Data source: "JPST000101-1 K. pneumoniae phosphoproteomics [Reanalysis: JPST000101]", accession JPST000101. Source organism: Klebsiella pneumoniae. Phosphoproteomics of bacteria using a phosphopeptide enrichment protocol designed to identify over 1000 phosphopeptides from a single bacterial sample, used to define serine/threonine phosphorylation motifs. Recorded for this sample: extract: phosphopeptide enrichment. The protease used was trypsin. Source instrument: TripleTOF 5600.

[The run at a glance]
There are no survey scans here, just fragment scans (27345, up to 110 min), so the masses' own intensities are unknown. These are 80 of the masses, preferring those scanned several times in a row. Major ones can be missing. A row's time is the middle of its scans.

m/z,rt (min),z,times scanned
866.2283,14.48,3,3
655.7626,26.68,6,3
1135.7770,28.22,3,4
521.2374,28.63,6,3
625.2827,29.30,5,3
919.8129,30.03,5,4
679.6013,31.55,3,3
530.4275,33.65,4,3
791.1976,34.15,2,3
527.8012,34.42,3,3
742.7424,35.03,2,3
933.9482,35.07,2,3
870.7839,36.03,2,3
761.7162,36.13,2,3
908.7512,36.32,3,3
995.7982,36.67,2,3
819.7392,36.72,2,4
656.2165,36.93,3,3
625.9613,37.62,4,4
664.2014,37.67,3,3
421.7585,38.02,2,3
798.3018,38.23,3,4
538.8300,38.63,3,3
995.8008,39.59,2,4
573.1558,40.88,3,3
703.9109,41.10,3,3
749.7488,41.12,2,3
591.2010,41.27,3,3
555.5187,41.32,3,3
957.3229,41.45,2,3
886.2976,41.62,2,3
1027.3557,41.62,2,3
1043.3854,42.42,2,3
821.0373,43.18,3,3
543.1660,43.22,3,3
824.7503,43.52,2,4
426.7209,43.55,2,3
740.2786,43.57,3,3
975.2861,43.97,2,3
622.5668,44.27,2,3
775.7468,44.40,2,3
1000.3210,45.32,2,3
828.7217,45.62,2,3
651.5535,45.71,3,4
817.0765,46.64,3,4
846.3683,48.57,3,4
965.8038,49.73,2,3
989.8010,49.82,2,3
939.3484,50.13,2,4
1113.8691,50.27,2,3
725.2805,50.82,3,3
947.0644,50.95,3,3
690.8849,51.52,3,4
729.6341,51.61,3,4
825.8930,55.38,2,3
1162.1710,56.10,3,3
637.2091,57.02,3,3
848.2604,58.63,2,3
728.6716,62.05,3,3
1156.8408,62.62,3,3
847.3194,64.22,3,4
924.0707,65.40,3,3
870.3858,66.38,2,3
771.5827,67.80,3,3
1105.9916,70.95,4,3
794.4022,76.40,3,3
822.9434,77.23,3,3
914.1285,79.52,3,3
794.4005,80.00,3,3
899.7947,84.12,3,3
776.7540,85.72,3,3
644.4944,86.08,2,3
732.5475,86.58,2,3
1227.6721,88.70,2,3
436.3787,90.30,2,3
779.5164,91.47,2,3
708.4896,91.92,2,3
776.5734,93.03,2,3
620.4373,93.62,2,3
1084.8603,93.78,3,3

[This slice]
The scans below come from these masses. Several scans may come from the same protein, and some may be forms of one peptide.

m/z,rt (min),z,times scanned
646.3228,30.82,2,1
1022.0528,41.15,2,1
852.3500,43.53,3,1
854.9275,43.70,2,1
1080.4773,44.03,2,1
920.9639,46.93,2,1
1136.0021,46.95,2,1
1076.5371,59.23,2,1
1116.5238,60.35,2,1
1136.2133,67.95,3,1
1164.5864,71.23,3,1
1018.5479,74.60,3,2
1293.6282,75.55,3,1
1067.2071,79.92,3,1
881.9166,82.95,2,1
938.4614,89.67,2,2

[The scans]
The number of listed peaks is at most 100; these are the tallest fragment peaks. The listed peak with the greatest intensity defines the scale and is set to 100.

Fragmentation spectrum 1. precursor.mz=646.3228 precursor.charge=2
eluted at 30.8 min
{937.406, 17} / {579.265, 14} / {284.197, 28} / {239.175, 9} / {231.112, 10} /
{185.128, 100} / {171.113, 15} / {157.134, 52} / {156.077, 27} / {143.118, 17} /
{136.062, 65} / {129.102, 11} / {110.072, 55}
Fragment matches: 185.128 b2 | 157.134 a2 | 284.197 b3 | 143.118 int AV-CO | 937.406 y9 | 171.113 int AV | 579.265 y5 | 129.102 y1-H2O
Likeliest peptide: IAVASDGVSSEEK
Est. probability: 90%
Alternatives: none
Source protein: Co-chaperone DjlA N-terminal domain-containing protein (DEJEEEBI_00174, A0A7G3NR15)

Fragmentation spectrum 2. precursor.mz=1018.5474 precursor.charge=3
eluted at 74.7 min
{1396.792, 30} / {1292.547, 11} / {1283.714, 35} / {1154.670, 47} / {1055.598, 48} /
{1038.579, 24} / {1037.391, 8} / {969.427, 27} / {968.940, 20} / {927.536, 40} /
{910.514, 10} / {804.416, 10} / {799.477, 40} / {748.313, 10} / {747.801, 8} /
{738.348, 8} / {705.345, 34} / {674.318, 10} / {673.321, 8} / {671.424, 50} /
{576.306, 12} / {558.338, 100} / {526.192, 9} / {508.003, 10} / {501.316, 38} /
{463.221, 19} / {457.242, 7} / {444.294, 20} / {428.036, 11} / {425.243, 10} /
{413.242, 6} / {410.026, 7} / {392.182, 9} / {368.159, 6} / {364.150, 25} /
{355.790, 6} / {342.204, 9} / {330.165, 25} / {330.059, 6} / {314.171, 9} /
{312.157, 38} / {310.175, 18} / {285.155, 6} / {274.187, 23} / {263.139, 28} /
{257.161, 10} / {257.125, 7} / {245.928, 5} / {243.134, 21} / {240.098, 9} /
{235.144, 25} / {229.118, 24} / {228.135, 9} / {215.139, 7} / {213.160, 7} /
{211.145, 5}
Fragment matches: 558.338 y6 | 671.424 y7 | 1055.598 y10 | 1154.670 y11 | 799.477 y8 | 927.536 y9 | 501.316 y5 | 1283.714 y12 | 705.345 b6 | 1396.792 y13 | 263.139 b2 | 364.150 int YEA | 235.144 a2 | 229.118 int EV | 1038.579 y10-NH3 | 274.187 y2 | 243.134 int LE | 444.294 y4 | 463.221 b4 | 576.306 b5 | 910.514 y9-NH3 | 257.161 y2-NH3 | 804.416 b7 | 392.182 b3 | 342.204 int LEV | 314.171 int EAL | 228.135 int VQ | 215.139 int LE-CO | 257.125 int QQ | 213.160 int VL | 413.242 int ALEV | 285.155 int LGGG
Likeliest peptide: VYEALEVQNGNEVLVLEVQQQLGGGIVR
Est. probability: 99%
Alternatives: none
Source protein: ATP synthase subunit beta (atpD, A6TG36)

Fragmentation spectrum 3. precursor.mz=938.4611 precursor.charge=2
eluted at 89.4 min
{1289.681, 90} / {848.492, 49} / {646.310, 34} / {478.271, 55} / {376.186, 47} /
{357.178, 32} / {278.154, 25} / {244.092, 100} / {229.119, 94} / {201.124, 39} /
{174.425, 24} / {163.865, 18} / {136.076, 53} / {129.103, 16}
Fragment matches: 229.119 b2 | 1289.681 y13-H3PO4 | 478.271 y4 | 848.492 y8 | 376.186 b3 | 201.124 a2 | 278.154 y2 | 129.103 y1-H2O
Likeliest peptide: IDFIDS[Phospho]SGLGTLVSLMK
Est. probability: 55%
Alternatives: IDFIDSS[Phospho]GLGTLVSLMK, 35%
The doubt is over which residue is modified.
Source protein: Anti-sigma factor antagonist (FME62_05355, A0A0C2II94)

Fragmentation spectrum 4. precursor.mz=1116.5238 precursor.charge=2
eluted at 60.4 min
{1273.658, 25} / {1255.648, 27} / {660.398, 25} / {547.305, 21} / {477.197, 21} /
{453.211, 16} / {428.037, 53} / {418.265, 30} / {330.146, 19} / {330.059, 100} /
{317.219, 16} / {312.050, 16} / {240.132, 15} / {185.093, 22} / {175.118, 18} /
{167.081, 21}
Fragment matches: 418.265 y4 | 660.398 y6 | 1273.658 y12-H3PO4 | 547.305 y5 | 477.197 int PSYE | 317.219 y3 | 240.132 b3
Likeliest peptide: AAPSYEELSS[Phospho]SQELLETGIK
Est. probability: 30%
Alternatives: AAPSYEELSSS[Phospho]QELLETGIK, 30%; AAPSYEELS[Phospho]SSQELLETGIK, 25%
The doubt is over which residue is modified.
Source protein: ATP synthase subunit beta (atpD, A6TG36)

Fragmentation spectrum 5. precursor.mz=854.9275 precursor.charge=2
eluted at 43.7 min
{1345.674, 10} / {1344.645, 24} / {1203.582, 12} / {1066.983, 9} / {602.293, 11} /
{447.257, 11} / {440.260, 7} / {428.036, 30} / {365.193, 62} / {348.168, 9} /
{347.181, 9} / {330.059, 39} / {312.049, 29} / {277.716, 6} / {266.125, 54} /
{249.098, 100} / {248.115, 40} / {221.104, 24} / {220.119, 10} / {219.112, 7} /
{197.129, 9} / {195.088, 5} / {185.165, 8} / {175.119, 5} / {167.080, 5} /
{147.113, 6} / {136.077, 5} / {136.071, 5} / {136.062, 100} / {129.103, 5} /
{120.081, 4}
Fragment matches: 249.098 b2-NH3 | 365.193 b3 | 266.125 b2 | 248.115 b2-H2O | 1344.645 y12 | 197.129 int VP | 348.168 b3-NH3 | 347.181 b3-H2O | 440.260 y4 | 147.113 y1 | 195.088 int GH | 129.103 y1-H2O | 120.081 F immonium
Likeliest peptide: QHVPVFVSDEMVGHK
Est. probability: 90%
Alternatives: none
Source protein: Small ribosomal subunit protein uS19 (rpsS, A6TEW8)

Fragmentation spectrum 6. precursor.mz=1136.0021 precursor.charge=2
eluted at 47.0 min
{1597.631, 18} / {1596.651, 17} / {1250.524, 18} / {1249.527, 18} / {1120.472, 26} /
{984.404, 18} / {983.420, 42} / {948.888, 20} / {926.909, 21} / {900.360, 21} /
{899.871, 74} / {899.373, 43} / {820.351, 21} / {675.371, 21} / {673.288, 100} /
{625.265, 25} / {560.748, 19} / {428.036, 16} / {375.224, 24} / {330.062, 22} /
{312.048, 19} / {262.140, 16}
Fragment matches: 673.288 b6 | 899.871 b15^2 M+1 | 899.373 b15^2 | 983.420 b8 | 1120.472 b9 | 625.265 b10^2 | 375.224 y3 | 675.371 y6 | 820.351 b7 | 948.888 b16^2 | 560.748 b9^2 | 1250.524 b10 M+1 | 1249.527 b10 | 1596.651 b13 | 262.140 y2
Likeliest peptide: TREGNDFYHEMTDSNVIDK
Est. probability: 99%
Alternatives: none
Source protein: ATP synthase subunit beta (atpD, A6TG36)

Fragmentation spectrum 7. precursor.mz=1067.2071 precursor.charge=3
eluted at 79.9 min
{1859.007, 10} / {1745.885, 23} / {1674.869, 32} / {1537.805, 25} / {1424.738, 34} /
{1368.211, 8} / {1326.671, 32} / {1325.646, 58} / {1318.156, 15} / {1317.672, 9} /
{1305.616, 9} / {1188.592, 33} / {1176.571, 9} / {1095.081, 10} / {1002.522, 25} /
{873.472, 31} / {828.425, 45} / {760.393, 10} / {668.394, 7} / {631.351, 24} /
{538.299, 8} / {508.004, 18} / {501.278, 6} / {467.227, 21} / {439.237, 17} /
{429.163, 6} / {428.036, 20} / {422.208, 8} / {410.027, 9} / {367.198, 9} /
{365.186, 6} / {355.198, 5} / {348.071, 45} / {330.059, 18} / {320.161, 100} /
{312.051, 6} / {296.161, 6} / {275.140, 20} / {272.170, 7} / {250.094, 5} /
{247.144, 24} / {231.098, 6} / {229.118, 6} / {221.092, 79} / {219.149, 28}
Fragment matches: 320.161 b3 | 221.092 b2 | 1325.646 y11 | 1424.738 y12 | 1188.592 y10 | 1674.869 y14 | 873.472 y8 | 219.149 int VF-CO | 1002.522 y9 | 1537.805 y13 | 247.144 int VF | 631.351 y6 | 1745.885 y15 | 467.227 b4 | 760.393 y7 | 1859.007 y16 | 1317.672 y23^2 | 231.098 int TE | 229.118 int EV
Likeliest peptide: GYVFVTETDTEVIAHLVHWELEQGGTLR
Est. probability: 99%
Alternatives: none
Source protein: Glutamine--fructose-6-phosphate aminotransferase [isomerizing] (glmS_3, A0A378CMI3)

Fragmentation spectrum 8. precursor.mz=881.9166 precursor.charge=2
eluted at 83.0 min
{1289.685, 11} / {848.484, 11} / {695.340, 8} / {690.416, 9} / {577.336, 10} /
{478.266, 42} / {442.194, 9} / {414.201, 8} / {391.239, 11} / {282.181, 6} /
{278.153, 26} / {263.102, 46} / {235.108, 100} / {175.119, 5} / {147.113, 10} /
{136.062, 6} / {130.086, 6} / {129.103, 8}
Fragment matches: 235.108 a2 | 263.102 b2 | 478.266 y4 | 278.153 y2 | 1289.685 y13-H3PO4 | 848.484 y8 | 391.239 y3 | 147.113 y1 | 577.336 y5 | 690.416 y6 | 129.103 y1-H2O | 130.086 y1-NH3
Likeliest peptide: DFIDS[Phospho]SGLGTLVSLMK
Est. probability: 55%
Alternatives: DFIDSS[Phospho]GLGTLVSLMK, 40%
The doubt is over which residue is modified.
Source protein: Anti-sigma factor antagonist (FME62_05355, A0A0C2II94)

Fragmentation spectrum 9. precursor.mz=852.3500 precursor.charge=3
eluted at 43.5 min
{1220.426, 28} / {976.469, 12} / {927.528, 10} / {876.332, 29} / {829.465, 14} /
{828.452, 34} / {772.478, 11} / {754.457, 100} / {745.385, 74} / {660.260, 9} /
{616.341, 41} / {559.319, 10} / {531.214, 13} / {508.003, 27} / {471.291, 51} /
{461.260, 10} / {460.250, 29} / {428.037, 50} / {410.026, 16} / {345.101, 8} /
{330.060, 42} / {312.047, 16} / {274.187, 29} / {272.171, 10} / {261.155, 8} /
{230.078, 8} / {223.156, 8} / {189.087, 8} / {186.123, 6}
Fragment matches: 745.385 y7 | 616.341 y6 | 876.332 b7 | 460.250 y4 | 274.187 y2 | 1220.426 b10 | 531.214 b4 | 559.319 y5 | 660.260 b5 | 345.101 int NDD
Likeliest peptide: [Carbamidomethyl]-SRDDESENDDFDDNVEGVGEVR
Est. probability: 35%
Alternatives: none
Source protein: Cell division protein ZipA (zipA, A6TC48), if the peptide is right

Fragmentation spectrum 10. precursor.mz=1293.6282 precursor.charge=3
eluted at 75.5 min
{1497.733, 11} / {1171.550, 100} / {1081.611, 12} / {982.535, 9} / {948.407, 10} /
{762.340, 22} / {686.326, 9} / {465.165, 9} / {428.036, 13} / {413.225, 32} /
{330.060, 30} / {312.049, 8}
Fragment matches: 1171.550 y10 | 413.225 y3 | 1081.611 b9 | 1497.733 b13 | 686.326 y6 | 982.535 b8
Likeliest peptide: RLPELMELVGEDDILILTADHGC[Carbamidomethyl]DPTWTGTDHTR at M+2
Est. probability: 60%
Alternatives: none
Source protein: Phosphopentomutase (deoB, A6THZ8), if the peptide is right

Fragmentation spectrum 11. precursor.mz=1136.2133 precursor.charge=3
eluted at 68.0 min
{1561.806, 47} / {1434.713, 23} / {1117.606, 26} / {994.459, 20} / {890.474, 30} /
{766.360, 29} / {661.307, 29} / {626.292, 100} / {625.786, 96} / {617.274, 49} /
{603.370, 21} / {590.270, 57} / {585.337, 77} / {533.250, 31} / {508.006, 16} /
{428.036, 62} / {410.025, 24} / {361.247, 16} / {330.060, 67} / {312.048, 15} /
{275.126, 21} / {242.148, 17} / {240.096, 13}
Fragment matches: 626.292 b11^2 M+1 | 625.786 b11^2 | 590.270 b10^2 | 617.274 b11-NH3^2 | 1561.806 y14 | 533.250 b9^2 | 890.474 y8 | 661.307 b12^2 | 766.360 b6 | 1117.606 y10 | 1434.713 b13 | 275.126 b2 | 603.370 y5 | 994.459 b8 | 361.247 y3
Likeliest peptide: HHQTYVNNANAALES[Phospho]LPEFANLSAEELITK at M+2
Est. probability: 90%
Alternatives: none
Source protein: Superoxide dismutase (B5L96_08600, A0A422Z725)

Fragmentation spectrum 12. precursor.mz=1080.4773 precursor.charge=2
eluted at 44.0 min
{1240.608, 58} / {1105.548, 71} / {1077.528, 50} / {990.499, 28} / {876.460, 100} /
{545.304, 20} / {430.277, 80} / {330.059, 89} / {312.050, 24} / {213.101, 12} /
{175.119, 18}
Fragment matches: 876.460 y8 | 430.277 y4 | 1077.528 y10 | 990.499 y9 | 545.304 y5 | 175.119 y1
Likeliest peptide: TGDSENTSQYSNPAYDAALR
Est. probability: 90%
Alternatives: none
Source protein: Extracellular solute-binding protein (oppA_2, A0A0C7KJF6)

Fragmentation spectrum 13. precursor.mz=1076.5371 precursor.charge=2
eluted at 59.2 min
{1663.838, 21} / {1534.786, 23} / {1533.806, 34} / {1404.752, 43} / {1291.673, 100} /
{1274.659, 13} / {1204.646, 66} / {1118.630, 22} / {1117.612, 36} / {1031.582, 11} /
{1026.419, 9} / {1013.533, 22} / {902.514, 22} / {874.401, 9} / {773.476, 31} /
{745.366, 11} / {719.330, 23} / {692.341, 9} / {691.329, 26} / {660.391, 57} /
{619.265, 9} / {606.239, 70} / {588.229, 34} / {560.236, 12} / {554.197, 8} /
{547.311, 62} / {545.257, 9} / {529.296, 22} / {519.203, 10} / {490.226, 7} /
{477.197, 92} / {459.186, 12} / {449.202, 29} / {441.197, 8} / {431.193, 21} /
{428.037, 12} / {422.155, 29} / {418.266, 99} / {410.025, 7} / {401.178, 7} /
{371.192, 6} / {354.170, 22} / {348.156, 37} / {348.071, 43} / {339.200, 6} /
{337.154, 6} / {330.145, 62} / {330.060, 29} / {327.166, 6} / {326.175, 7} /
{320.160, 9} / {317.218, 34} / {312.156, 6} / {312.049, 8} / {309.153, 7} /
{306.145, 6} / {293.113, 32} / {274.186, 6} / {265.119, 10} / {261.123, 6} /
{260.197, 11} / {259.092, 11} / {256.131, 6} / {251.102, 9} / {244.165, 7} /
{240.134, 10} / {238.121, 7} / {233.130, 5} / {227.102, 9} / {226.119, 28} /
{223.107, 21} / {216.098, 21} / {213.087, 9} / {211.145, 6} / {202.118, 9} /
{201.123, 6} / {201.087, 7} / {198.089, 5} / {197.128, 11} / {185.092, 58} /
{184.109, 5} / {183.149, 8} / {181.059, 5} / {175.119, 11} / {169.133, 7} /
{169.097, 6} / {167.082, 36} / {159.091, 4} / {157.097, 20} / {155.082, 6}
Fragment matches: 1291.673 y12 | 418.266 y4 | 477.197 int PSYE | 606.239 int PSYEE | 1204.646 y11 | 547.311 y5 | 330.145 int PSY-H2O | 660.391 y6 | 1404.752 y13 | 348.156 int PSY | 1117.612 y10 | 1533.806 y14 | 317.218 y3 | 773.476 y7 | 422.155 int YEE | 529.296 y5-H2O | 902.514 y8 | 1274.659 y12-NH3 | 260.197 y2 | 240.134 b3 | 619.265 b6 | 490.226 b5 | 309.153 b4-H2O | 371.192 int QEL | 256.131 int APS | 327.166 b4
Likeliest peptide: AAPSYEELSSSQELLETGIK
Est. probability: 99%
Alternatives: none
Source protein: ATP synthase subunit beta (atpD, A6TG36)

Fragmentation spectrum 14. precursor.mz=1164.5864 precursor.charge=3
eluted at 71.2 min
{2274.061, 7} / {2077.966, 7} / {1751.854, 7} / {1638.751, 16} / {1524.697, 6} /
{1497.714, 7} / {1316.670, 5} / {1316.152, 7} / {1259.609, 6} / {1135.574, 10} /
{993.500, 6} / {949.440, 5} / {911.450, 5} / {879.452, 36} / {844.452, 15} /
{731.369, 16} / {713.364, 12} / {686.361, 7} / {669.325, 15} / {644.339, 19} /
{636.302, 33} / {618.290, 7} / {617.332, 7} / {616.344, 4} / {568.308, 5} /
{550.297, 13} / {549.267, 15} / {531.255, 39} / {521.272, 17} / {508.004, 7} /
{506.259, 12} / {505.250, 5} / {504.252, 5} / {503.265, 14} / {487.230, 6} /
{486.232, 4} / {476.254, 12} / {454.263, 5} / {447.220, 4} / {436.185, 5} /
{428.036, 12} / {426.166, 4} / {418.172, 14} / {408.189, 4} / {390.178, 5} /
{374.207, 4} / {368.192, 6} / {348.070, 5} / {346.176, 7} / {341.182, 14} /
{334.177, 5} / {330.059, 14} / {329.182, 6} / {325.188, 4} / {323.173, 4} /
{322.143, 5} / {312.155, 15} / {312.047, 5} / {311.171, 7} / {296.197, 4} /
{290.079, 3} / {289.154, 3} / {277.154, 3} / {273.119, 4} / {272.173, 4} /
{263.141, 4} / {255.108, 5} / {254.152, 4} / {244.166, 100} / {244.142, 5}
Fragment matches: 244.166 y2 | 531.255 b6-H2O | 879.452 y7 | 636.302 int PLYFD | 644.339 b7-H2O | 521.272 a6 | 731.369 b8-H2O | 1638.751 y16-NH3 | 844.452 b9-H2O | 669.325 y5 | 549.267 b6 | 312.155 int PVD | 341.182 y3-H2O | 506.259 y4 | 1135.574 y10 | 311.171 b4-H2O | 2077.966 y20 | 1497.714 y14 | 329.182 b4 | 993.500 y8 | 368.192 b5-H2O | 334.177 int GYL | 374.207 int PLY | 273.119 int GGTG | 426.166 int YFD | 325.188 int NPL | 277.154 int YL
Likeliest peptide: LGGTGYLSILPVDQGVEHSAGASFAANPLYFDPK
Est. probability: 90%
Alternatives: none
Source protein: Fructose-bisphosphate aldolase class 1 (fbaB, A6TBJ6)

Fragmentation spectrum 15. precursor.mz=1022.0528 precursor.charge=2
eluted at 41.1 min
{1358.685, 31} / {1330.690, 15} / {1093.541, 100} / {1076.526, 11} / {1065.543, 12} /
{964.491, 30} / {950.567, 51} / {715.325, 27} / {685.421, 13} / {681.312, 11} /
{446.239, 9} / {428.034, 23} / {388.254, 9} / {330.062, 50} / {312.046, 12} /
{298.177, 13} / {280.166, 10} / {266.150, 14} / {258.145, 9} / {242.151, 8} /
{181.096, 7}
Fragment matches: 1093.541 b10 | 950.567 y9 | 1358.685 b13 | 964.491 b9 | 1330.690 a13 | 266.150 int PPA | 685.421 y6 | 298.177 int PTV | 1065.543 a10 | 681.312 b6 | 1076.526 b10-NH3 | 280.166 int PTV-H2O | 258.145 y2-NH3 | 388.254 y3 | 242.151 int LQ
Likeliest peptide: TGNRHDLAVEPPAPTVLQK
Est. probability: 90%
Alternatives: none
Source protein: Phosphopentomutase (deoB, A6THZ8)

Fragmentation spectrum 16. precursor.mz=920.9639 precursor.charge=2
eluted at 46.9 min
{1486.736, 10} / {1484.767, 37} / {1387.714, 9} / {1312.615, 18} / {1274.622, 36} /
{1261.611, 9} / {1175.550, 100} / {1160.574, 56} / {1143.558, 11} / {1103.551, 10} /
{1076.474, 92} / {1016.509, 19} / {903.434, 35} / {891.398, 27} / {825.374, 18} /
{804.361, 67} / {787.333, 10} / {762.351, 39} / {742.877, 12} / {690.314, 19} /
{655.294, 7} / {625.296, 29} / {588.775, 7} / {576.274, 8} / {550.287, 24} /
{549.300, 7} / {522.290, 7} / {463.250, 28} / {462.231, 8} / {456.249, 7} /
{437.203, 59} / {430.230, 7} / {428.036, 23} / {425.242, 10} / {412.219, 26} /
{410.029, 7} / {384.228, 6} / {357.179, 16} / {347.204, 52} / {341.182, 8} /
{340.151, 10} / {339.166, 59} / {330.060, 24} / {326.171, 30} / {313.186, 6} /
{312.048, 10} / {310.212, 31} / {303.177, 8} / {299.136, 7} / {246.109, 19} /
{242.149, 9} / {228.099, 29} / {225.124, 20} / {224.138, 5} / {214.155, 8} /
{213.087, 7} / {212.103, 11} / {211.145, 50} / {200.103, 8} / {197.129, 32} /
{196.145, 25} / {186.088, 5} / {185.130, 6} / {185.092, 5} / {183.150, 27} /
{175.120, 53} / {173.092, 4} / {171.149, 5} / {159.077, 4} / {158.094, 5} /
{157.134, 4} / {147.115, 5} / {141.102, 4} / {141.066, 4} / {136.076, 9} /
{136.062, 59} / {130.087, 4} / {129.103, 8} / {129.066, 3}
Fragment matches: 1175.550 y10 | 1076.474 y9 | 339.166 b3-H2O | 437.203 b4-NH3 | 175.120 y1 | 347.204 y3 | 211.145 int PL | 762.351 y6 | 1484.767 y13 | 1274.622 y11 | 310.212 int PLV | 326.171 int LDP | 625.296 y5 | 891.398 y7 | 183.150 int PL-CO | 550.287 b5-NH3 | 225.124 b2-NH3 | 357.179 b3 | 742.877 y13^2 | 340.151 b3-NH3 | 425.242 int DPLV | 242.149 b2 | 136.076 Y immonium | 1387.714 y12 | 462.231 y4 | 214.155 a2 | 549.300 b5-H2O | 213.087 int DP | 384.228 int VVGQ | 185.092 int DP-CO | 186.088 int GQ | 224.138 b2-H2O | 158.094 y1-NH3 | 173.092 int TA
Likeliest peptide: QLDPLVVGQEHYDTAR
Est. probability: 99%
Alternatives: none
Source protein: ATP synthase subunit beta (atpD, A6TG36)

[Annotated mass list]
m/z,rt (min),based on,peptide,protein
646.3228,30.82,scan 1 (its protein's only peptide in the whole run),IAVASDGVSSEEK,Co-chaperone DjlA N-terminal domain-containing protein (A0A7G3NR15) (rests on one peptide)
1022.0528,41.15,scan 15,TGNRHDLAVEPPAPTVLQK,deoB
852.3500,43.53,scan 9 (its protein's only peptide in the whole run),[Carbamidomethyl]-SRDDESENDDFDDNVEGVGEVR (only a guess),"zipA, if the peptide is right (rests on one peptide)"
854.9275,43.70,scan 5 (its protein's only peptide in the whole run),QHVPVFVSDEMVGHK,rpsS (rests on one peptide)
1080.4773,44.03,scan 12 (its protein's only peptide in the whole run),TGDSENTSQYSNPAYDAALR,Extracellular solute-binding protein (A0A0C7KJF6) (rests on one peptide)
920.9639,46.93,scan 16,QLDPLVVGQEHYDTAR,atpD
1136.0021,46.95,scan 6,TREGNDFYHEMTDSNVIDK,atpD
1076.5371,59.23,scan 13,AAPSYEELSSSQELLETGIK,atpD
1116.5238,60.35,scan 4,AAPSYEELSS[Phospho]SQELLETGIK (site uncertain),atpD
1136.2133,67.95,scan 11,HHQTYVNNANAALES[Phospho]LPEFANLSAEELITK at M+2,Superoxide dismutase (A0A422Z725)
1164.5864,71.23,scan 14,LGGTGYLSILPVDQGVEHSAGASFAANPLYFDPK,fbaB
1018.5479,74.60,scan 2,VYEALEVQNGNEVLVLEVQQQLGGGIVR,atpD
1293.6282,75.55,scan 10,RLPELMELVGEDDILILTADHGC[Carbamidomethyl]DPTWTGTDHTR at M+2 (uncertain),"deoB, if the peptide is right"
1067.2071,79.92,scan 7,GYVFVTETDTEVIAHLVHWELEQGGTLR,Glutamine--fructose-6-phosphate aminotransferase [isomerizing] (A0A378CMI3)
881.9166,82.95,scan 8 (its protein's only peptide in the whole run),DFIDS[Phospho]SGLGTLVSLMK (site uncertain),Anti-sigma factor antagonist (A0A0C2II94) (rests on one peptide)
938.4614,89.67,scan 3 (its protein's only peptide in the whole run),IDFIDS[Phospho]SGLGTLVSLMK (site uncertain),Anti-sigma factor antagonist (A0A0C2II94) (rests on one peptide)

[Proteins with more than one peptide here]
- Scans 2, 4, 6, 13 and 16: 4 peptides of ATP synthase subunit beta (atpD, A6TG36). These scans cover residues 26-53, 113-132, 184-202 and 344-359 of its 460 residues.
- Scans 3 and 8: 2 peptides of Anti-sigma factor antagonist (FME62_05355, A0A0C2II94). These scans cover residues 51-67 of its 112 residues.